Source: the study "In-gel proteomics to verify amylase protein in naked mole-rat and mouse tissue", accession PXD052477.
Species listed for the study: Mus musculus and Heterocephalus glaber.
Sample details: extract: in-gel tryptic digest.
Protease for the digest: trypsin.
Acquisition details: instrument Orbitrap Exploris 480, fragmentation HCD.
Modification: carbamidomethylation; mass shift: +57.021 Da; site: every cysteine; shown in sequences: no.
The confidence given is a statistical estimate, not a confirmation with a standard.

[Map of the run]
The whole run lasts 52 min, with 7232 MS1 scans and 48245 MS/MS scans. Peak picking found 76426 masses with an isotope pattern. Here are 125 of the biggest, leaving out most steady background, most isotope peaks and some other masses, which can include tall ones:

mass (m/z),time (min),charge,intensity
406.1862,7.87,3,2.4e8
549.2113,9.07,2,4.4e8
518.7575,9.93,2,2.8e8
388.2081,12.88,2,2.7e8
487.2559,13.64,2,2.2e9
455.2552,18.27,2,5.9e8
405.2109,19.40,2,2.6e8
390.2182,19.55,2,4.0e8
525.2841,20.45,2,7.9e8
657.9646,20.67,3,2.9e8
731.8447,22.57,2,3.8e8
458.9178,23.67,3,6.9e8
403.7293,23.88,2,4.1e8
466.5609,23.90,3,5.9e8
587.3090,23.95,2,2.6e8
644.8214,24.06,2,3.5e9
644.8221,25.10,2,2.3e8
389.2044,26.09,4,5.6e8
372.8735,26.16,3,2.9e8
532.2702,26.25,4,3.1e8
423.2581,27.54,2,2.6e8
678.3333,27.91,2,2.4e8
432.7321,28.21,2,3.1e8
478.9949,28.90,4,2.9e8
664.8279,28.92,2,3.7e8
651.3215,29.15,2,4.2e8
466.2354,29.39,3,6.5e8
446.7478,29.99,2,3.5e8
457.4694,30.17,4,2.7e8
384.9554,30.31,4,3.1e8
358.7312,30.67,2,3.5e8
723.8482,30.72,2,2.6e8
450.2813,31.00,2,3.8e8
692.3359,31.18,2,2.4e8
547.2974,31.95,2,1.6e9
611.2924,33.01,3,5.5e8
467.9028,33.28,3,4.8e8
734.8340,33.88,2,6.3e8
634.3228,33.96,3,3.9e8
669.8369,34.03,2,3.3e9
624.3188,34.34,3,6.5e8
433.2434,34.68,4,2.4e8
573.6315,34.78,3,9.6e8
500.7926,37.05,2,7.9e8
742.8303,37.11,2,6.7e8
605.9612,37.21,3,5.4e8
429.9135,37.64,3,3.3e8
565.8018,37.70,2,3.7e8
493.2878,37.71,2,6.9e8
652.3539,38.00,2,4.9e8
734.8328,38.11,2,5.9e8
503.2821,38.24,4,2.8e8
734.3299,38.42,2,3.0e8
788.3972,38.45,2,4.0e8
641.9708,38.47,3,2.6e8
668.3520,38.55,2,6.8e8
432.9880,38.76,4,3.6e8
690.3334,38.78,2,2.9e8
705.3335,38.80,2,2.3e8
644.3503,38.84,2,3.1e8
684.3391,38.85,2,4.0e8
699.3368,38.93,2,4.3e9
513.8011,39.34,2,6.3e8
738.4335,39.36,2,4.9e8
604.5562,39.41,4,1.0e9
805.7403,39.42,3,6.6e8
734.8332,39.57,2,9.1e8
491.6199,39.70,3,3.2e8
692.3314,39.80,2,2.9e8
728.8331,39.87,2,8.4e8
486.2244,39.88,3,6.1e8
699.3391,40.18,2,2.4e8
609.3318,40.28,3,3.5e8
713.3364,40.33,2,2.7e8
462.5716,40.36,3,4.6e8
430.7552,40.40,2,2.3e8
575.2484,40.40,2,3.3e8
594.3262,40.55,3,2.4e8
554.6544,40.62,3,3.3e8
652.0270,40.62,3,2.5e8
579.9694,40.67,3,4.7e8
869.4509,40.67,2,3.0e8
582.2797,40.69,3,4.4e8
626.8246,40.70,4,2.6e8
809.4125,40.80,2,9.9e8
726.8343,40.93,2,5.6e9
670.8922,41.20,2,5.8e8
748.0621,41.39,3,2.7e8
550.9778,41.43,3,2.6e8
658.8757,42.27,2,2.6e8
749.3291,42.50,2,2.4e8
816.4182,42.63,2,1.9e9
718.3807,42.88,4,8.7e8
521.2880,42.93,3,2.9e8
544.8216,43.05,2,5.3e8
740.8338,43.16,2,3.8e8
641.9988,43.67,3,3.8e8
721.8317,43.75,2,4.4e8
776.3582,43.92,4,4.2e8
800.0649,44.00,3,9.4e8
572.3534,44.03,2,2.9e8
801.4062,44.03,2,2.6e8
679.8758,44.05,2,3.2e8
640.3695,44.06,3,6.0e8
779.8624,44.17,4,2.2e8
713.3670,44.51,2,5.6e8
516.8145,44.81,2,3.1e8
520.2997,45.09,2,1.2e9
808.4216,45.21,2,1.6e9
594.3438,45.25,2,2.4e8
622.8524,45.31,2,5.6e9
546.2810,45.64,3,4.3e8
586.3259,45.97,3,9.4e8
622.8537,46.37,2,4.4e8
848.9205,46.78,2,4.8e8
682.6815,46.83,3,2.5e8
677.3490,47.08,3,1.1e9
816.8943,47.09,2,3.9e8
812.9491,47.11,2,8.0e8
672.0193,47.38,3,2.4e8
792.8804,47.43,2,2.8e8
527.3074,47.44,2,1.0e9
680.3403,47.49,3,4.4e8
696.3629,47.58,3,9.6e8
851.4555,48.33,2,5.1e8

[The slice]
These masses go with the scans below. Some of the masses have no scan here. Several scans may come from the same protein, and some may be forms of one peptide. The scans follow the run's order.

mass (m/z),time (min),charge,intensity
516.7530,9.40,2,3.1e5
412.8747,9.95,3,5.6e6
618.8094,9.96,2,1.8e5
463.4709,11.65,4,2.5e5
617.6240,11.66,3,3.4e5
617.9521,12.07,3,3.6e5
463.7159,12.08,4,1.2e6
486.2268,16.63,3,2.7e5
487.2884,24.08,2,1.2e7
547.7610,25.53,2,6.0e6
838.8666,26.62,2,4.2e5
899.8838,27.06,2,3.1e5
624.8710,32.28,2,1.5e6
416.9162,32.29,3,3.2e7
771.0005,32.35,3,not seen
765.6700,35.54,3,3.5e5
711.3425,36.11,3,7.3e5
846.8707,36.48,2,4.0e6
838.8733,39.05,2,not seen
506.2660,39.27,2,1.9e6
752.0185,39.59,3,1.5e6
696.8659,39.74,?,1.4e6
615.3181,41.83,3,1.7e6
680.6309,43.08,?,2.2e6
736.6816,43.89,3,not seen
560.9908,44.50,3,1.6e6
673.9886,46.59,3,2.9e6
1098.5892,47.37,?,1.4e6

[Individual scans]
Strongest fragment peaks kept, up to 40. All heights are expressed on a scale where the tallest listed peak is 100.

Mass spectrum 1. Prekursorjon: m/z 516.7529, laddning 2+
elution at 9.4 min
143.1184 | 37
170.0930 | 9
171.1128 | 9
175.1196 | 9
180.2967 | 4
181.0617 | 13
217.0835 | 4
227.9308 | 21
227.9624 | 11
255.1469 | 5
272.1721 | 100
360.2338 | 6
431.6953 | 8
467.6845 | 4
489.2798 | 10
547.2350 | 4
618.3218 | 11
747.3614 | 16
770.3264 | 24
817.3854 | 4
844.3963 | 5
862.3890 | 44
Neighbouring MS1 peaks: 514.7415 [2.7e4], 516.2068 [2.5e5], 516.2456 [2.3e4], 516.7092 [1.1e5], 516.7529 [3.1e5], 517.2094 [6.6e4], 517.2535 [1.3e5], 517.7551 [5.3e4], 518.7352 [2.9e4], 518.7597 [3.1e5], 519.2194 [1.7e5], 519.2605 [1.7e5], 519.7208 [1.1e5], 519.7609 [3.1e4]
Annotated peaks: 175.1196 = y1 | 360.2338 = y3 | 489.2798 = y4 | 618.3218 = y5 | 747.3614 = y6 | 862.3890 = y7 | 431.6953 = y7++ | 171.1128 = b2 | 844.3963 = y7-H2O | 143.1184 = a2
Likeliest peptide: GIDEEEKGR
Est. probability: 99%

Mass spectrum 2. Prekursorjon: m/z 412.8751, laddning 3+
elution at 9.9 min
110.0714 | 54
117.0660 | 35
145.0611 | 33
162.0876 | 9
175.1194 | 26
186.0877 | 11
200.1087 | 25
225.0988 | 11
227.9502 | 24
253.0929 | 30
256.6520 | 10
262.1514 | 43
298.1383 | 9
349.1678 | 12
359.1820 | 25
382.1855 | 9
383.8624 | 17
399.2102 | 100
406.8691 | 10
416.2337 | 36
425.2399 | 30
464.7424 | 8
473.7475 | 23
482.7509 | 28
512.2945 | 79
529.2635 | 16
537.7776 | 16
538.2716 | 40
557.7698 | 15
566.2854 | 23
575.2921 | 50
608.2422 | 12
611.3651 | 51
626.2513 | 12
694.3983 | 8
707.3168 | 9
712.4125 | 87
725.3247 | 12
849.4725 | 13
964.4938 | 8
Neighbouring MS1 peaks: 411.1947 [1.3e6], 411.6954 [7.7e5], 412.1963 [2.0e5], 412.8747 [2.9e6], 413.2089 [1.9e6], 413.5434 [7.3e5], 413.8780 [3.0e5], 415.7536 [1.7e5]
Annotated peaks: 175.1194 = y1 | 262.1514 = y2 | 399.2102 = y3 | 200.1087 = y3++ | 512.2945 = y4 | 256.6520 = y4++ | 611.3651 = y5 | 712.4125 = y6 | 849.4725 = y7 | 425.2399 = y7++ | 964.4938 = y8 | 482.7509 = y8++ | 575.2921 = y10++ | 383.8624 = y10+++ | 145.0611 = b2 | 626.2513 = b6 | 725.3247 = b7 | 382.1855 = y3-NH3 | 694.3983 = y6-H2O | 416.2337 = y7-H2O++ | 473.7475 = y8-H2O++ | 537.7776 = y9-H2O++ | 538.2716 = y9-NH3++ | 566.2854 = y10-H2O++ | 608.2422 = b6-H2O | 707.3168 = b7-H2O | 117.0660 = a2 | 406.8691 = prec-H2O+++ | 186.0877 = int GQ | 225.0988 = int HS | 253.0929 = int DH | 110.0714 = imm(H)
Likeliest peptide: SGQDHTVLHSR
Est. probability: 99%

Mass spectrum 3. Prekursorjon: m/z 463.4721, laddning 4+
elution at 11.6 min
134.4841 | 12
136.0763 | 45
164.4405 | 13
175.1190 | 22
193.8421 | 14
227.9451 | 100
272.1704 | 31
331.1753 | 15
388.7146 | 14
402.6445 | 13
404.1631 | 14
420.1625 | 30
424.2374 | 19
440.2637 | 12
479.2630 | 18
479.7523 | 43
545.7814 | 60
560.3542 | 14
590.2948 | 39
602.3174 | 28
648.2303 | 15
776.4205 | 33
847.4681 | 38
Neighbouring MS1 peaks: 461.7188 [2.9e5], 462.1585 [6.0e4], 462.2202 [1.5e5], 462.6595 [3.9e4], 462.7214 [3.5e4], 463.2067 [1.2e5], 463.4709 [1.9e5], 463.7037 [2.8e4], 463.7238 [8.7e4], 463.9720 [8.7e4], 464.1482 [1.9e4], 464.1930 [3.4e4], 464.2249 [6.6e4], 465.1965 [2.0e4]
Annotated peaks: 175.1190 = y1 | 560.3542 = y4 | 776.4205 = y6 | 388.7146 = y6++ | 847.4681 = y7 | 424.2374 = y7++ | 545.7814 = y9++ | 602.3174 = y10++ | 648.2303 = b6 | 272.1704 = y4-NH3++ | 479.2630 = y8-H2O++ | 479.7523 = y8-NH3++
Likeliest peptide: AM[+15.9949]ENGEIDQASEEKKR
Est. probability: 90%

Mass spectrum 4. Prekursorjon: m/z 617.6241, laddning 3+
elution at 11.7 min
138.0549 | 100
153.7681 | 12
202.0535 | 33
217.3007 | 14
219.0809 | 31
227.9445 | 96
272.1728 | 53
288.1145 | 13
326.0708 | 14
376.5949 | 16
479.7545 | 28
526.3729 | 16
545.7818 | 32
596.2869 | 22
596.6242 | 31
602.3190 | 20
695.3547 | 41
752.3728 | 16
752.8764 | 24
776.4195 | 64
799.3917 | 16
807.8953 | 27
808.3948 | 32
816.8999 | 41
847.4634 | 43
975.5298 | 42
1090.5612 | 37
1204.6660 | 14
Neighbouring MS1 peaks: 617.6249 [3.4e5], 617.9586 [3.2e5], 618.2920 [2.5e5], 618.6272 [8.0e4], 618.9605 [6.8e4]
The same neutral mass as scan 3, at another charge and at about the same time. Recurring here: that scan's y6, y7, y9++ and y10++.
Annotated peaks: 776.4195 = y6 | 847.4634 = y7 | 975.5298 = y8 | 1090.5612 = y9 | 545.7818 = y9++ | 602.3190 = y10++ | 695.3547 = y12++ | 752.3728 = y13++ | 816.8999 = y14++ | 219.0809 = b2 | 479.7545 = y8-NH3++ | 807.8953 = y14-H2O++ | 808.3948 = y14-NH3++ | 752.8764 = y13++ M+1
Likeliest peptide: AM[+15.9949]ENGEIDQASEEKKR
Est. probability: 99%

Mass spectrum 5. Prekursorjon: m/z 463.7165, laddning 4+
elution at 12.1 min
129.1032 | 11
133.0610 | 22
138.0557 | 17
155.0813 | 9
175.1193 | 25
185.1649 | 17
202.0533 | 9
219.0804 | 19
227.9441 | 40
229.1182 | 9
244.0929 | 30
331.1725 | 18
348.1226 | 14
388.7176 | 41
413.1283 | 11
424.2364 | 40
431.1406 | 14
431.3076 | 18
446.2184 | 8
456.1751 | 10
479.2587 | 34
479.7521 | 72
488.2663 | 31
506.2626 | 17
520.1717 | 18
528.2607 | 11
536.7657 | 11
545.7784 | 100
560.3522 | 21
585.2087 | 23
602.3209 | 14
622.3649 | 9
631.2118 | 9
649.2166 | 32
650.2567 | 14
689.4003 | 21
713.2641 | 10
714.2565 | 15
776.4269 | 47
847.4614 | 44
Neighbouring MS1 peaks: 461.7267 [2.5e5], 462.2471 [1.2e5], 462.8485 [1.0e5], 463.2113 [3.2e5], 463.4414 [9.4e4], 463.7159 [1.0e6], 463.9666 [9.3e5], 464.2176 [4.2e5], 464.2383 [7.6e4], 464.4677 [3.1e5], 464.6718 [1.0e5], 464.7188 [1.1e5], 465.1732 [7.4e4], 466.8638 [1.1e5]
Against scan 3, this peptide measures about 0.98 Da heavier. Recurring here: scan 3's y1, y4, y6, y6++, y7, y7++, y9++ and y10++. Shifted by that mass: that scan's b6 to 649.2166.
Annotated peaks: 175.1193 = y1 | 431.3076 = y3 | 560.3522 = y4 | 689.4003 = y5 | 776.4269 = y6 | 388.7176 = y6++ | 847.4614 = y7 | 424.2364 = y7++ | 488.2663 = y8++ | 545.7784 = y9++ | 602.3209 = y10++ | 219.0804 = b2 | 348.1226 = b3 | 520.1717 = b5 | 649.2166 = b6 | 479.2587 = y8-H2O++ | 479.7521 = y8-NH3++ | 155.0813 = b2-CH4SO | 456.1751 = b5-CH4SO | 229.1182 = int ID | 244.0929 = int DQ | 431.1406 = int EN[+0.9840]GE
Likeliest peptide: AM[+15.9949]EN[+0.9840]GEIDQASEEKKR
Est. probability: 90%

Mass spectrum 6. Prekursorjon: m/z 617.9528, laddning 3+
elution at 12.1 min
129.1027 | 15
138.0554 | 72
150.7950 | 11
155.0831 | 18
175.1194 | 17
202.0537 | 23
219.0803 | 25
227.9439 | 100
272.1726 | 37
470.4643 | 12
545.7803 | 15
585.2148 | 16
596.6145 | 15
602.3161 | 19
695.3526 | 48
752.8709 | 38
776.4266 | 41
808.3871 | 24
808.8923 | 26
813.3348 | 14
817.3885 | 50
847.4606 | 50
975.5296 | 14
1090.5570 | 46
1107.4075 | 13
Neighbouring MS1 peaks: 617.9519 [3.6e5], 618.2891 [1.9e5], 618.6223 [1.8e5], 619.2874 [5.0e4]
Same neutral mass as scan 5, at another charge and at about the same time. Shared peaks include scan 5's b2, y1, y6, y7, y9++ and y10++.
Annotated peaks: 175.1194 = y1 | 776.4266 = y6 | 847.4606 = y7 | 975.5296 = y8 | 1090.5570 = y9 | 545.7803 = y9++ | 602.3161 = y10++ | 695.3526 = y12++ | 752.8709 = y13++ | 817.3885 = y14++ | 219.0803 = b2 | 808.3871 = y14-H2O++ | 155.0831 = b2-CH4SO | 585.2148 = b6-CH4SO | 808.8923 = y14-H2O++ M+1
Likeliest peptide: AM[+15.9949]EN[+0.9840]GEIDQASEEKKR
Est. probability: 90%

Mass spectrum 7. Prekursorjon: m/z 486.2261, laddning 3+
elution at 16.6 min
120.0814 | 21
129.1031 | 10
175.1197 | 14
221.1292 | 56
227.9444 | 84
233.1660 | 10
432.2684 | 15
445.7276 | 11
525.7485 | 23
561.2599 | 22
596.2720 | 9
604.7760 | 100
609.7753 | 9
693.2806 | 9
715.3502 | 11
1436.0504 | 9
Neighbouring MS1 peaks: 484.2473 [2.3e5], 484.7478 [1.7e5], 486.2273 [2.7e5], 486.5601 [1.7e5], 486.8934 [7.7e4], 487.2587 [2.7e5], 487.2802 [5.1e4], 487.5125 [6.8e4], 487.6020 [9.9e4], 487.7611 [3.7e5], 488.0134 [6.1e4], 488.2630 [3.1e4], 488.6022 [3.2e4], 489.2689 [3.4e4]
Annotated peaks: 175.1197 = y1 | 432.2684 = y3 | 445.7276 = y9++ | 525.7485 = y10++ | 561.2599 = y11++ | 604.7760 = y12++ | 715.3502 = y7-NH3 | 221.1292 = a2 | 120.0814 = imm(F)
Likeliest peptide: TFSACSAGAGDTRR
Est. probability: 90%

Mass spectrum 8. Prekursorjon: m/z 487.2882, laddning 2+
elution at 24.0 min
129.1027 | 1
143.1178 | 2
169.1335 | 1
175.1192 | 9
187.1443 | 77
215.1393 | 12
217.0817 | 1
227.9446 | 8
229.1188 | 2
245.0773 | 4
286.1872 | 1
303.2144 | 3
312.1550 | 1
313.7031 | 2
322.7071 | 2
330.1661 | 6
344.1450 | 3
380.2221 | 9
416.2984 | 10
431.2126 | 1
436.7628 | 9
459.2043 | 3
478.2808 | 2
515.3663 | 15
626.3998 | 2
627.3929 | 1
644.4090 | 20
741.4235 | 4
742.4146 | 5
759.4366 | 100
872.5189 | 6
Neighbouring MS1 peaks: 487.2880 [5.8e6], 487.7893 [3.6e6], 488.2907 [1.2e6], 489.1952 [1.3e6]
Annotated peaks: 175.1192 = y1 | 303.2144 = y2 | 416.2984 = y3 | 515.3663 = y4 | 644.4090 = y5 | 322.7071 = y5++ | 759.4366 = y6 | 380.2221 = y6++ | 872.5189 = y7 | 436.7628 = y7++ | 215.1393 = b2 | 330.1661 = b3 | 459.2043 = b4 | 286.1872 = y2-NH3 | 626.3998 = y5-H2O | 313.7031 = y5-H2O++ | 741.4235 = y6-H2O | 742.4146 = y6-NH3 | 312.1550 = b3-H2O | 187.1443 = a2 | 431.2126 = a4 | 478.2808 = prec-H2O++ | 217.0817 = int DE-CO | 229.1188 = int LD | 245.0773 = int DE | 344.1450 = int DEV
Likeliest peptide: TLDEVIKR
Est. probability: 99%

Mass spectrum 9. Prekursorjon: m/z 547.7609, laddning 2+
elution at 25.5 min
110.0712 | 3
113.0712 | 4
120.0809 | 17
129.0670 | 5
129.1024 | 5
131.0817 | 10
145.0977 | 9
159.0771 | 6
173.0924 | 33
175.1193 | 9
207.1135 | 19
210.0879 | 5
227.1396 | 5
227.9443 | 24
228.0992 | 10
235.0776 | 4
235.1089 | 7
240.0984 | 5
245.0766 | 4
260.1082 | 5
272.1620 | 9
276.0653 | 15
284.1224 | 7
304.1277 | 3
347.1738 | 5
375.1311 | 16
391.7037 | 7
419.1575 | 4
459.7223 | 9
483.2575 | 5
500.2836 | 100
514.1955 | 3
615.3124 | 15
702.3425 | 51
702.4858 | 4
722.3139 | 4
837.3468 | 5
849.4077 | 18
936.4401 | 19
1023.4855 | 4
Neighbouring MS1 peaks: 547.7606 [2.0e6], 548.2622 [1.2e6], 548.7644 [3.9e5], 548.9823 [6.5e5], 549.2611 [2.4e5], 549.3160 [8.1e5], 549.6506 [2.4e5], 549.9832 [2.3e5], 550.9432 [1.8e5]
Annotated peaks: 175.1193 = y1 | 500.2836 = y4 | 615.3124 = y5 | 702.3425 = y6 | 849.4077 = y7 | 936.4401 = y8 | 1023.4855 = y9 | 159.0771 = b2 | 483.2575 = y4-NH3 | 459.7223 = y8-H2O++ | 228.0992 = b3-H2O | 131.0817 = a2 | 207.1135 = int SF-CO | 235.1089 = int SF | 120.0809 = imm(F)
Likeliest peptide: ASSFSDPVER
Est. probability: 99%

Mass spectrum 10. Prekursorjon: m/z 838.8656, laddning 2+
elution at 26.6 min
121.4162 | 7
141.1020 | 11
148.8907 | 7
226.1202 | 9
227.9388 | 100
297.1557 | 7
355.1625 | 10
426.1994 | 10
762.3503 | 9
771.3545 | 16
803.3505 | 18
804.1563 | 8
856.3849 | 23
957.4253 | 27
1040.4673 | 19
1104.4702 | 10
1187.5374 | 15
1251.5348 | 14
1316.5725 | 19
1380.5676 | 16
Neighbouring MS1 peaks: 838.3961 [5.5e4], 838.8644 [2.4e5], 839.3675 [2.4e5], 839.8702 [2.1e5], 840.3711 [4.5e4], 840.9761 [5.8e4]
Annotated peaks: 856.3849 = y8 | 957.4253 = y9 | 1104.4702 = y10 | 1251.5348 = y11 | 1380.5676 = y12 | 803.3505 = y14++ | 297.1557 = b3 | 426.1994 = b4 | 1040.4673 = y10-CH4SO | 1187.5374 = y11-CH4SO | 1316.5725 = y12-CH4SO | 771.3545 = y14-CH4SO++ | 141.1020 = a2 | 355.1625 = int PQE
Likeliest peptide: APQEFM[+15.9949]TSYSEAGSR
Est. probability: 90%

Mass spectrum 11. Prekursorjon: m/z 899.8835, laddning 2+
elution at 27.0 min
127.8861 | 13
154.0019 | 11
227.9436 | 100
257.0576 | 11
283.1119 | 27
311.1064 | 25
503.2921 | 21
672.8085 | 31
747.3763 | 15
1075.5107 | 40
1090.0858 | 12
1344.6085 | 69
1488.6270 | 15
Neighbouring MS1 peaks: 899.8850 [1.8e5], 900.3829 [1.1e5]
Annotated peaks: 503.2921 = y4 | 747.3763 = y6 | 1075.5107 = y10 | 1344.6085 = y13 | 672.8085 = y13++ | 1488.6270 = y15 | 311.1064 = b2 | 283.1119 = a2
Likeliest peptide: M[+15.9949]YGSPGDGGVDEDQLSR
Est. probability: 90%

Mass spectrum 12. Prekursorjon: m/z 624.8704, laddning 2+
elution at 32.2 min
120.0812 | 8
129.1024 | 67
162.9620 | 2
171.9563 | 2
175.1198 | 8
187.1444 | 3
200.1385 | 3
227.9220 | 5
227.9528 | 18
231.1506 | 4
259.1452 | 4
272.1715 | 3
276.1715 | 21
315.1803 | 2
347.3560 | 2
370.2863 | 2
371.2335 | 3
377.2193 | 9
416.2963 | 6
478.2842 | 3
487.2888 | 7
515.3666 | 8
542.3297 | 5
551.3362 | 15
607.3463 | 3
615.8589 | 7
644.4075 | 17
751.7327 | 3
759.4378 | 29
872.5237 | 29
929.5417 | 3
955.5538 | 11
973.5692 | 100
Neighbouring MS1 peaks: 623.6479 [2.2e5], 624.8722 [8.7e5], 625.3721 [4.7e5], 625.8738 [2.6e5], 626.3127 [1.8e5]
Relative to scan 8, this peptide measures about 275.16 Da heavier. Recurring here: scan 8's y1, y3, y4, y5, y6 and y7.
Annotated peaks: 175.1198 = y1 | 416.2963 = y3 | 515.3666 = y4 | 644.4075 = y5 | 759.4378 = y6 | 872.5237 = y7 | 973.5692 = y8 | 487.2888 = y8++ | 551.3362 = y9++ | 276.1715 = b2 | 377.2193 = b3 | 955.5538 = y8-H2O | 478.2842 = y8-H2O++ | 542.3297 = y9-H2O++ | 259.1452 = b2-NH3 | 120.0812 = imm(F)
Likeliest peptide: FKTLDEVIKR
Est. probability: 99%

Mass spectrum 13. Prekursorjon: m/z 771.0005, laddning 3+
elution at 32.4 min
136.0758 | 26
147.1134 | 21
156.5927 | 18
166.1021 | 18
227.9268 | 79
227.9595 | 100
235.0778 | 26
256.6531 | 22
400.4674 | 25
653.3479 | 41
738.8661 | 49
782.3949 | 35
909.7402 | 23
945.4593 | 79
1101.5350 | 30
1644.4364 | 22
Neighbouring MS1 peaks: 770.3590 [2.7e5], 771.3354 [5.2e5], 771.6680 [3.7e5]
Annotated peaks: 147.1134 = y1 | 653.3479 = y5 | 782.3949 = y6 | 945.4593 = y7 | 1101.5350 = y9 | 235.0778 = b2 | 136.0758 = imm(Y)
Likeliest peptide: M[+15.9949]SGNGREM[+15.9949]GEEGVYEYTEIK
Est. probability: 90%

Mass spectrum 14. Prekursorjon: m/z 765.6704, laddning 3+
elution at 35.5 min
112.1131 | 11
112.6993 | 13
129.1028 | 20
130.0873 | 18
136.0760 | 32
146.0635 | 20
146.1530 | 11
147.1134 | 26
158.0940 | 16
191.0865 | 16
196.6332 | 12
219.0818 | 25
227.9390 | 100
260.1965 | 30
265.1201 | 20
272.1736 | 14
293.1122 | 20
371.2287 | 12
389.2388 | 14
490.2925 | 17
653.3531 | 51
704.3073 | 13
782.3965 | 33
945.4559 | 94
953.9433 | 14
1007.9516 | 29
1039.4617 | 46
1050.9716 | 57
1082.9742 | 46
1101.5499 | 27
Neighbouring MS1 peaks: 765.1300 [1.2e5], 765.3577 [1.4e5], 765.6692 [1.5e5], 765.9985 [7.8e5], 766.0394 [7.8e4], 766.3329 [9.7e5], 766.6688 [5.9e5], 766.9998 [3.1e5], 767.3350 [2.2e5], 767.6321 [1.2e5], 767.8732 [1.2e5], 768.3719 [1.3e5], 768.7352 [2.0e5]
Compared with scan 13, this peptide measures about 15.99 Da lighter. Shared peaks include scan 13's y1, y5, y6, y7 and y9. Moved by the same mass: that scan's b2 to 219.0818.
Annotated peaks: 147.1134 = y1 | 260.1965 = y2 | 389.2388 = y3 | 490.2925 = y4 | 653.3531 = y5 | 782.3965 = y6 | 945.4559 = y7 | 1101.5499 = y9 | 219.0818 = b2 | 129.1028 = y1-H2O | 130.0873 = y1-NH3 | 371.2287 = y3-H2O | 191.0865 = a2 | 265.1201 = int YT | 293.1122 = int YE | 136.0760 = imm(Y)
Likeliest peptide: MSGNGREM[+15.9949]GEEGVYEYTEIK
Est. probability: 80%
Alternative assignments: M[+15.9949]SGNGREMGEEGVYEYTEIK (10%)
The fragments leave the site open.

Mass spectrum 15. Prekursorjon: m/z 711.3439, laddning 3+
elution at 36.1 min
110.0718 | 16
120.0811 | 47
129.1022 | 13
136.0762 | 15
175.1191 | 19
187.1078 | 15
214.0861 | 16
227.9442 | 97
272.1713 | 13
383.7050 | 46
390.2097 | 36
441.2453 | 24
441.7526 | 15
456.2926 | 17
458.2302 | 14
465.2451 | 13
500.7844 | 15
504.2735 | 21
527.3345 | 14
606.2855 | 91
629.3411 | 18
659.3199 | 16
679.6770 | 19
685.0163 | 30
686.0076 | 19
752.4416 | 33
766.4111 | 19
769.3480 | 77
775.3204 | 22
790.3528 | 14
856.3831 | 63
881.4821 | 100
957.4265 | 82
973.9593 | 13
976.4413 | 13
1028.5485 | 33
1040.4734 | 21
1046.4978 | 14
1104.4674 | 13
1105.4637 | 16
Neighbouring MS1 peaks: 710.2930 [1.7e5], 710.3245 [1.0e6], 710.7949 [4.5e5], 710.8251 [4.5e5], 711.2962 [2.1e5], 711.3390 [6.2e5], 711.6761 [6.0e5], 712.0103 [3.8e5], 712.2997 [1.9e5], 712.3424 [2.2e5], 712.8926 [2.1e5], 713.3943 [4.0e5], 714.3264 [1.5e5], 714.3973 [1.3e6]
Compared with scan 10, this peptide measures about 455.29 Da heavier. The peaks in common include scan 10's y8, y9 and y10. Shifted by that mass: that scan's b3 to 752.4416 (b7 here), b4 to 881.4821 (b8 here).
Annotated peaks: 175.1191 = y1 | 390.2097 = y4 | 606.2855 = y6 | 769.3480 = y7 | 856.3831 = y8 | 957.4265 = y9 | 1104.4674 = y10 | 187.1078 = b2 | 456.2926 = b4 | 527.3345 = b5 | 752.4416 = b7 | 881.4821 = b8 | 441.2453 = b8++ | 1028.5485 = b9 | 120.0811 = imm(F) | 136.0762 = imm(Y) | 1105.4637 = y10 M+1
Likeliest peptide: VSLRAPQEFM[+15.9949]TSYSEAGSR
Est. probability: 99%

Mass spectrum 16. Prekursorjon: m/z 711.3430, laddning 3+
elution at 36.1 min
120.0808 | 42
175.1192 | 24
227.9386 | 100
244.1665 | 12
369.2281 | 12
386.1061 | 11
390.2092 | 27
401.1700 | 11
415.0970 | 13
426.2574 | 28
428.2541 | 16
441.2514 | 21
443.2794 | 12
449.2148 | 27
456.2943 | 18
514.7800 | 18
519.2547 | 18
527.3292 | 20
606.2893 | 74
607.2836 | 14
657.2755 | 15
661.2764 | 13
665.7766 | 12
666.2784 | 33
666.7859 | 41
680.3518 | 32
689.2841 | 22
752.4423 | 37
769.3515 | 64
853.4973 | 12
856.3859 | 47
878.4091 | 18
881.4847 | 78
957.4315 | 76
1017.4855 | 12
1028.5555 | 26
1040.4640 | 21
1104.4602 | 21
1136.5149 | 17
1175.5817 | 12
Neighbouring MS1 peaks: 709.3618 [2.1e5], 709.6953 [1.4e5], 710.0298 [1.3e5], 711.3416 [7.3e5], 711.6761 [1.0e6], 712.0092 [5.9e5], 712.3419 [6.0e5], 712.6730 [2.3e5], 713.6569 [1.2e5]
The same precursor as scan 15 and at about the same time. Shared peaks include that scan's b9, y1, y4, y6, y7, y8, y9 and y10.
Annotated peaks: 175.1192 = y1 | 390.2092 = y4 | 519.2547 = y5 | 606.2893 = y6 | 769.3515 = y7 | 856.3859 = y8 | 957.4315 = y9 | 1104.4602 = y10 | 456.2943 = b4 | 527.3292 = b5 | 752.4423 = b7 | 881.4847 = b8 | 441.2514 = b8++ | 1028.5555 = b9 | 514.7800 = b9++ | 1175.5817 = b10 | 1040.4640 = y10-CH4SO | 120.0808 = imm(F)
Likeliest peptide: VSLRAPQEFM[+15.9949]TSYSEAGSR
Est. probability: 99%

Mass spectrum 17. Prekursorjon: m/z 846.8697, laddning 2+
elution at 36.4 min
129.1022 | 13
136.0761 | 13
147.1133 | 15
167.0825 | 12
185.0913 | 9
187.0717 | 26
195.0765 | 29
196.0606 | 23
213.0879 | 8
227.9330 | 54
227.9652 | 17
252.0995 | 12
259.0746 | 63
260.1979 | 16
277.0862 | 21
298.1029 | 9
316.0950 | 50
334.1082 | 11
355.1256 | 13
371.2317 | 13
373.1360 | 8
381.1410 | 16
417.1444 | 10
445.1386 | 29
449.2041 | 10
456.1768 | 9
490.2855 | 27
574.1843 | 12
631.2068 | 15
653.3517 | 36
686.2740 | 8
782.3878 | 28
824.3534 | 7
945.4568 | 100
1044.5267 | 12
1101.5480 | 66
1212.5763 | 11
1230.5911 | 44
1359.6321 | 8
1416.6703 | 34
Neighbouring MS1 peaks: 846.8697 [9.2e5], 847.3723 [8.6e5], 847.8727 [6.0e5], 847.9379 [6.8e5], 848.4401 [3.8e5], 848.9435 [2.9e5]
Compared with scan 13, the neutral mass is about 618.25 Da lighter. Recurring here: scan 13's y1, y5, y6, y7 and y9.
Annotated peaks: 147.1133 = y1 | 260.1979 = y2 | 490.2855 = y4 | 653.3517 = y5 | 782.3878 = y6 | 945.4568 = y7 | 1044.5267 = y8 | 1101.5480 = y9 | 1230.5911 = y10 | 1359.6321 = y11 | 277.0862 = b2 | 334.1082 = b3 | 129.1022 = y1-H2O | 371.2317 = y3-H2O | 1212.5763 = y10-H2O | 213.0879 = b2-CH4SO | 259.0746 = b2-H2O | 316.0950 = b3-H2O | 445.1386 = b4-H2O | 574.1843 = b5-H2O | 631.2068 = b6-H2O | 187.0717 = int GE | 373.1360 = int GEEG | 449.2041 = int EGVY | 456.1768 = int YEY | 136.0761 = imm(Y)
Likeliest peptide: EM[+15.9949]GEEGVYEYTEIK
Est. probability: 99%

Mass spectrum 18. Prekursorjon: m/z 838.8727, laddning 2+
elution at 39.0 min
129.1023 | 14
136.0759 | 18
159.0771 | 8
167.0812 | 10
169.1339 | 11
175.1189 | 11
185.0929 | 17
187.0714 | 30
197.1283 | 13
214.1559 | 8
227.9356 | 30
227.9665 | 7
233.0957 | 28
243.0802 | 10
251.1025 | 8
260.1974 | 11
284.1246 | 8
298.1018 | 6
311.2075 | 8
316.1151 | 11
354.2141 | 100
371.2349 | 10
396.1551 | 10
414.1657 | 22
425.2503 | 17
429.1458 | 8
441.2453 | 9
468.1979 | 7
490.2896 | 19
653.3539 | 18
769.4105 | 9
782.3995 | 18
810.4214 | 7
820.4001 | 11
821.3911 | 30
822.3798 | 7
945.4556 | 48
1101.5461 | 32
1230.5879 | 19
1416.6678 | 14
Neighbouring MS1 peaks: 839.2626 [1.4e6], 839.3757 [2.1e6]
Against scan 17, the neutral mass is about 15.99 Da lighter. Shared peaks include that scan's y2, y4, y5, y6, y7, y9 and y10.
Annotated peaks: 260.1974 = y2 | 490.2896 = y4 | 653.3539 = y5 | 782.3995 = y6 | 945.4556 = y7 | 1101.5461 = y9 | 1230.5879 = y10 | 1416.6678 = y12 | 129.1023 = y1-H2O | 371.2349 = y3-H2O | 243.0802 = b2-H2O | 429.1458 = b4-H2O | 233.0957 = a2 | 298.1018 = int GEE-H2O | 316.1151 = int GEE | 136.0759 = imm(Y)
Likeliest peptide: EMGEEGVYEYTEIK
Est. probability: 99%

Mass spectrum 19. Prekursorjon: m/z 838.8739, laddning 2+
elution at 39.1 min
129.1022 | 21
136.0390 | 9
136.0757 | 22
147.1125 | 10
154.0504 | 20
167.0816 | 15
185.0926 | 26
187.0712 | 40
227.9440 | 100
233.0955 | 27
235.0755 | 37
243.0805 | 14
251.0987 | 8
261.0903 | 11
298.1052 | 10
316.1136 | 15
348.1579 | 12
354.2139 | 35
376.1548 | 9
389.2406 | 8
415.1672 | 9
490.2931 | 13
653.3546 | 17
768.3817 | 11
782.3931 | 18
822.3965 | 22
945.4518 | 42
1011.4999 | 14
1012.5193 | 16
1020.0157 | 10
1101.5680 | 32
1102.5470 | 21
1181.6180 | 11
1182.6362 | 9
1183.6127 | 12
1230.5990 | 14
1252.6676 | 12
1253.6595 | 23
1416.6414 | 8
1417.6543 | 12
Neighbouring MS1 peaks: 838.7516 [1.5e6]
Same precursor as scan 18 and at about the same time. Shared peaks include that scan's y4, y5, y6, y7, y9, y10 and y12.
Annotated peaks: 147.1125 = y1 | 389.2406 = y3 | 490.2931 = y4 | 653.3546 = y5 | 782.3931 = y6 | 945.4518 = y7 | 1101.5680 = y9 | 1230.5990 = y10 | 1416.6414 = y12 | 261.0903 = b2 | 129.1022 = y1-H2O | 243.0805 = b2-H2O | 233.0955 = a2 | 298.1052 = int GEE-H2O | 316.1136 = int GEE | 136.0757 = imm(Y) | 1417.6543 = y12 M+1
Likeliest peptide: EMGEEGVYEYTEIK
Est. probability: 99%

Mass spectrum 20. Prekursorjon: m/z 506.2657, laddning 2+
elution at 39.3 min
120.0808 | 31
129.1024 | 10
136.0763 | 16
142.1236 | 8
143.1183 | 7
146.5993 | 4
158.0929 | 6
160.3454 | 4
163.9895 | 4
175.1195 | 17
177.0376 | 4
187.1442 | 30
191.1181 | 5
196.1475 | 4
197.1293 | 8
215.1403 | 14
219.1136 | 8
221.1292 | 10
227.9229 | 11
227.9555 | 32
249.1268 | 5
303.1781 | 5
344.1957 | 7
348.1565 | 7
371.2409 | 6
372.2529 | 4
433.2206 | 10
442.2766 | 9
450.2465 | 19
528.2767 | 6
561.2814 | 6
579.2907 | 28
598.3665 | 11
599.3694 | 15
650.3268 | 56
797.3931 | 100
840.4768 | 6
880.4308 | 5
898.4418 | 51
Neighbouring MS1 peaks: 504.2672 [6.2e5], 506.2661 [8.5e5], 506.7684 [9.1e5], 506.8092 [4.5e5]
Annotated peaks: 175.1195 = y1 | 303.1781 = y2 | 450.2465 = y3 | 579.2907 = y4 | 650.3268 = y5 | 797.3931 = y6 | 898.4418 = y7 | 215.1403 = b2 | 158.0929 = y1-NH3 | 433.2206 = y3-NH3 | 561.2814 = y4-H2O | 880.4308 = y7-H2O | 197.1293 = b2-H2O | 344.1957 = b3-H2O | 187.1442 = a2 | 191.1181 = int FA-CO | 219.1136 = int FA | 348.1565 = int FAE | 120.0808 = imm(F)
Likeliest peptide: ITFAEFQR
Est. probability: 99%

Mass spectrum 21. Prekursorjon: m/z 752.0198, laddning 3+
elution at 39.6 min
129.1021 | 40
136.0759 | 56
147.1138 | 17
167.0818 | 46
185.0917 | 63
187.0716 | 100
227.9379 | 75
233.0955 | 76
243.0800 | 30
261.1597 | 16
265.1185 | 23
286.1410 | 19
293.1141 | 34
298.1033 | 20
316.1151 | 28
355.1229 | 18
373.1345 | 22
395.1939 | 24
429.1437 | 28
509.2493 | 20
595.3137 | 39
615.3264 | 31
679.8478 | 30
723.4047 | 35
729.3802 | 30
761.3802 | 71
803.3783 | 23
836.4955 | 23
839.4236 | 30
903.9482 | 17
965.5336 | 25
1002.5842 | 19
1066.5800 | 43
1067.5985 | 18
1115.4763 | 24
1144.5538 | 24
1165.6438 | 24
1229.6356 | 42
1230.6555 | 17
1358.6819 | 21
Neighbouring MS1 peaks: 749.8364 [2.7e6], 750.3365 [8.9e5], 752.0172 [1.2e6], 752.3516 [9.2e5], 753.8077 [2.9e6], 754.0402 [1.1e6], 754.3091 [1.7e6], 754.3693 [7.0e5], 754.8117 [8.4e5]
Annotated peaks: 147.1138 = y1 | 395.1939 = y3 | 595.3137 = y5 | 723.4047 = y6 | 836.4955 = y7 | 965.5336 = y8 | 1066.5800 = y9 | 1229.6356 = y10 | 615.3264 = y10++ | 1358.6819 = y11 | 679.8478 = y11++ | 761.3802 = y12++ | 839.4236 = y14++ | 903.9482 = y15++ | 129.1021 = y1-H2O | 1002.5842 = y9-CH4SO | 1165.6438 = y10-CH4SO | 729.3802 = y12-CH4SO++ | 243.0800 = b2-H2O | 429.1437 = b4-H2O | 233.0955 = a2 | 187.0716 = int GE | 265.1185 = int YT | 286.1410 = int EGV | 293.1141 = int YE | 298.1033 = int GEE-H2O | 316.1151 = int GEE | 373.1345 = int GEEG | 136.0759 = imm(Y)
Likeliest peptide: EMGEEGVYEYTEIKTVTM[+15.9949]K selected as M+1
Est. probability: 99%

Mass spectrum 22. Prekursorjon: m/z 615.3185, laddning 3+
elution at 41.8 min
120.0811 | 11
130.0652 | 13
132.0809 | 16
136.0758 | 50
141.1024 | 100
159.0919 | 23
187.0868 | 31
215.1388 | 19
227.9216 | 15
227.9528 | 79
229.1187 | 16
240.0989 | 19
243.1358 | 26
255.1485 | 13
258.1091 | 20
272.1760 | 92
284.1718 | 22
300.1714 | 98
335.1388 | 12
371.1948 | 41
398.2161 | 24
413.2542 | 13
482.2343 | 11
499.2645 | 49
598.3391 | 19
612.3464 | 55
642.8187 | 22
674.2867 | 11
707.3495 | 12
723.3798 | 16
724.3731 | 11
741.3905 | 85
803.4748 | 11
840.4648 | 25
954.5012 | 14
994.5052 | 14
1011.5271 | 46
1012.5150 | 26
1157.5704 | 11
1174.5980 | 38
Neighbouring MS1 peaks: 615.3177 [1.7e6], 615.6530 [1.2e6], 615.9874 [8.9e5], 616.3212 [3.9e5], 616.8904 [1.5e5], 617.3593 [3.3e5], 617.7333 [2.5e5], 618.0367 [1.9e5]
Annotated peaks: 284.1718 = y2 | 398.2161 = y3 | 499.2645 = y4 | 612.3464 = y5 | 741.3905 = y6 | 371.1948 = y6++ | 840.4648 = y7 | 954.5012 = y8 | 1011.5271 = y9 | 1174.5980 = y10 | 300.1714 = b2 | 413.2542 = b3 | 482.2343 = y4-NH3 | 723.3798 = y6-H2O | 724.3731 = y6-NH3 | 994.5052 = y9-NH3 | 1157.5704 = y10-NH3 | 642.8187 = y11-H2O++ | 707.3495 = y12-H2O++ | 272.1760 = a2 | 215.1388 = int IT | 229.1187 = int VE | 240.0989 = int EQ-H2O | 243.1358 = int IE | 258.1091 = int EQ | 136.0758 = imm(Y) | 159.0919 = imm(W)
Likeliest peptide: LWIEQYGNVEITNHK
Est. probability: 99%

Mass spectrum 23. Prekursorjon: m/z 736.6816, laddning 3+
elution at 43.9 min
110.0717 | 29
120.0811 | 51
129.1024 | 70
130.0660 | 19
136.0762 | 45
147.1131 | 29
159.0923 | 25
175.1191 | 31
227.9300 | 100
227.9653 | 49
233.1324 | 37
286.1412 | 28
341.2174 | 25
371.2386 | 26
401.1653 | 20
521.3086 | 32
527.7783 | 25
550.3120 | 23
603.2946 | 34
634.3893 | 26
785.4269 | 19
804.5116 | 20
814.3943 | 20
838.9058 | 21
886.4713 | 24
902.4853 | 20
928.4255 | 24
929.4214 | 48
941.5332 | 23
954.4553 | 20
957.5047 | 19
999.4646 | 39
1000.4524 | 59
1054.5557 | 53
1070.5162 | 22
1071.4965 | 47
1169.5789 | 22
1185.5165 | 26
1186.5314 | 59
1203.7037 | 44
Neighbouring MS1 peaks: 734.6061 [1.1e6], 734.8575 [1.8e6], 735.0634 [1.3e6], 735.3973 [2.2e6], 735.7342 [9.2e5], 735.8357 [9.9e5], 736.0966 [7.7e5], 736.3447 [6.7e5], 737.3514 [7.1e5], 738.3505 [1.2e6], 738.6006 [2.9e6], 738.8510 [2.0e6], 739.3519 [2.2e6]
Annotated peaks: 147.1131 = y1 | 785.4269 = y6 | 886.4713 = y7 | 957.5047 = y8 | 1054.5557 = y9 | 527.7783 = y9++ | 1169.5789 = y10 | 129.1024 = y1-H2O | 120.0811 = imm(F) | 136.0762 = imm(Y) | 159.0923 = imm(W)
Likeliest peptide: WTECLYSVDPATFEAYKK
Est. probability: 90%

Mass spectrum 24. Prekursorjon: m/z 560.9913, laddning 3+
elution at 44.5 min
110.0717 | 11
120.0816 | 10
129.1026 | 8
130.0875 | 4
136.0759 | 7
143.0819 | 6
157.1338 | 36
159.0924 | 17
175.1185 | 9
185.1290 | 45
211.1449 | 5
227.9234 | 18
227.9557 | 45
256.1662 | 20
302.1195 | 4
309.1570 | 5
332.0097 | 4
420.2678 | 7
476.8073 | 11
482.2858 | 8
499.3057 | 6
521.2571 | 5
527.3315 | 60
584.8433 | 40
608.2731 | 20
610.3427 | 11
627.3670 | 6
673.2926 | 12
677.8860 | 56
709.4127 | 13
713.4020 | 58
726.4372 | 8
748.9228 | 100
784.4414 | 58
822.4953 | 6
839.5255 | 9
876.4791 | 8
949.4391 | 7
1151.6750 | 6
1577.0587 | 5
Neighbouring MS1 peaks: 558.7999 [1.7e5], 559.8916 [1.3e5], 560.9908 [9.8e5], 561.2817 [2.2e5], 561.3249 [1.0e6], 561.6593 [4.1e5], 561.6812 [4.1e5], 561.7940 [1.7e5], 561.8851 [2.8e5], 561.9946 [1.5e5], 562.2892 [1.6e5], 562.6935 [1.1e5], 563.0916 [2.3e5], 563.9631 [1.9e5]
Annotated peaks: 175.1185 = y1 | 499.3057 = y4 | 627.3670 = y5 | 726.4372 = y6 | 839.5255 = y7 | 420.2678 = y7++ | 476.8073 = y8++ | 527.3315 = y9++ | 584.8433 = y10++ | 677.8860 = y11++ | 713.4020 = y12++ | 748.9228 = y13++ | 784.4414 = y14++ | 185.1290 = b2 | 256.1662 = b3 | 482.2858 = y4-NH3 | 610.3427 = y5-NH3 | 709.4127 = y6-NH3 | 822.4953 = y7-NH3 | 157.1338 = a2 | 143.0819 = int AA | 159.0924 = imm(W)
Likeliest peptide: LAAAWDTLIVQPARR
Est. probability: 99%

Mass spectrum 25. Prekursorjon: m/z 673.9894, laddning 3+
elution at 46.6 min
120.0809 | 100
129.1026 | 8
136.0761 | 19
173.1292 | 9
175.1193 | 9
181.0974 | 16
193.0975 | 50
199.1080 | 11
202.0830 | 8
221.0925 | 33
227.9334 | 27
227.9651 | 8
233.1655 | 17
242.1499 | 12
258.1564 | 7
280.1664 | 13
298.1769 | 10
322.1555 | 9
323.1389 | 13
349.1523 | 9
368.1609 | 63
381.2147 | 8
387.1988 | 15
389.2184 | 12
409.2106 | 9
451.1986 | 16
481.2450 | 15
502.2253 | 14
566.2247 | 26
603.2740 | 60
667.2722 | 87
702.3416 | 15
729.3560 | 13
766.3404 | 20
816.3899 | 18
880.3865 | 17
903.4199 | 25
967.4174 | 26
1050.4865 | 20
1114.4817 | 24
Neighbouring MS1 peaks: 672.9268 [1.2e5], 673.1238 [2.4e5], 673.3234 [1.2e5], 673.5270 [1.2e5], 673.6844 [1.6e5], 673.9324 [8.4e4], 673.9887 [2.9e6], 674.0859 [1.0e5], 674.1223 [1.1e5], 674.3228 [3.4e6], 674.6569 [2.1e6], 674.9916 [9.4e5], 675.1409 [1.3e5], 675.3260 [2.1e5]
Annotated peaks: 175.1193 = y1 | 322.1555 = y2 | 451.1986 = y3 | 566.2247 = y4 | 667.2722 = y5 | 766.3404 = y6 | 880.3865 = y7 | 967.4174 = y8 | 1114.4817 = y9 | 221.0925 = b2 | 368.1609 = b3 | 481.2450 = b4 | 258.1564 = y2-CH4SO | 387.1988 = y3-CH4SO | 502.2253 = y4-CH4SO | 603.2740 = y5-CH4SO | 702.3416 = y6-CH4SO | 816.3899 = y7-CH4SO | 903.4199 = y8-CH4SO | 1050.4865 = y9-CH4SO | 193.0975 = a2 | 181.0974 = int PT-H2O | 199.1080 = int PT | 202.0830 = int SN | 242.1499 = int IQ | 280.1664 = int PTV-H2O | 298.1769 = int PTV | 349.1523 = int FSN | 389.2184 = int FIQ | 120.0809 = imm(F) | 136.0761 = imm(Y)
Likeliest peptide: GYFIQPTVFSNVTDEM[+15.9949]R
Est. probability: 99%

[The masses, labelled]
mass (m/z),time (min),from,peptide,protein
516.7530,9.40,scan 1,GIDEEEKGR,Lpcat1
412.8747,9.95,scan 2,SGQDHTVLHSR,Adpgk
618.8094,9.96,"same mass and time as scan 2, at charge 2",SGQDHTVLHSR,Adpgk
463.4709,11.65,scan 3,AM[+15.9949]ENGEIDQASEEKKR,Osbpl1a
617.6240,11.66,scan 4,AM[+15.9949]ENGEIDQASEEKKR,Osbpl1a
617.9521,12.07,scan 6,AM[+15.9949]EN[+0.9840]GEIDQASEEKKR,Osbpl1a
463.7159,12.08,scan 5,AM[+15.9949]EN[+0.9840]GEIDQASEEKKR,Osbpl1a
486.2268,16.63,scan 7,TFSACSAGAGDTRR,Lpcat1
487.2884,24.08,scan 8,TLDEVIKR,aldehyde dehydrogenase (NAD(+)) (G5BLW4)
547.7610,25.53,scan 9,ASSFSDPVER,Osbpl1a
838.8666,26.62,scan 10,APQEFM[+15.9949]TSYSEAGSR,Adpgk
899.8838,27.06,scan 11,M[+15.9949]YGSPGDGGVDEDQLSR,Lpcat1
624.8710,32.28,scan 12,FKTLDEVIKR,aldehyde dehydrogenase (NAD(+)) (G5BLW4)
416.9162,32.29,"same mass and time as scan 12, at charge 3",FKTLDEVIKR,aldehyde dehydrogenase (NAD(+)) (G5BLW4)
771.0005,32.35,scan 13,M[+15.9949]SGNGREM[+15.9949]GEEGVYEYTEIK,aldehyde dehydrogenase (NAD(+)) (G5BLW4)
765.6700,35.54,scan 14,MSGNGREM[+15.9949]GEEGVYEYTEIK (site uncertain),aldehyde dehydrogenase (NAD(+)) (G5BLW4)
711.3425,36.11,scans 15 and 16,VSLRAPQEFM[+15.9949]TSYSEAGSR,Adpgk
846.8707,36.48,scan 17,EM[+15.9949]GEEGVYEYTEIK,aldehyde dehydrogenase (NAD(+)) (G5BLW4)
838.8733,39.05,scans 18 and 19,EMGEEGVYEYTEIK,aldehyde dehydrogenase (NAD(+)) (G5BLW4)
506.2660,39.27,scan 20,ITFAEFQR,Lpcat1
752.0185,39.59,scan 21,EMGEEGVYEYTEIKTVTM[+15.9949]K selected as M+1,aldehyde dehydrogenase (NAD(+)) (G5BLW4)
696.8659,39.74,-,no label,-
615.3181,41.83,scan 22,LWIEQYGNVEITNHK,Osbpl1a
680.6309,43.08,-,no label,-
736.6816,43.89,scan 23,WTECLYSVDPATFEAYKK,Osbpl1a
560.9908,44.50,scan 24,LAAAWDTLIVQPARR,Adpgk
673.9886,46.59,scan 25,GYFIQPTVFSNVTDEM[+15.9949]R,aldehyde dehydrogenase (NAD(+)) (G5BLW4)
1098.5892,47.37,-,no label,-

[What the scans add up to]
- Scans 1, 7, 11 and 20: 4 peptides of Lysophosphatidylcholine acyltransferase 1 isoform X1 (Lpcat1, A0AAX6P6W3, Heterocephalus glaber). These scans cover residues 10-23, 429-445 and 464-480 of its 536 residues.
- Scans 2, 10, 15, 16 and 24: 4 peptides of ADP-dependent glucokinase (Adpgk, A0AAX6PPD5, Heterocephalus glaber). These scans cover residues 81-95, 126-136 and 449-467 of its 521 residues.
- Scans 3, 4, 5, 6, 9, 22 and 23: 4 peptides of Oxysterol-binding protein (Osbpl1a, G5BLQ4, Heterocephalus glaber). These scans cover residues 593-602, 720-734, 775-792 and 880-895 of its 950 residues.
- Scans 8, 12, 13, 14, 17, 18, 19, 21 and 25: 6 peptides of aldehyde dehydrogenase (NAD(+)) (GW7_02633, G5BLW4, Heterocephalus glaber). These scans cover residues 358-374, 390-399 and 451-475 of its 481 residues.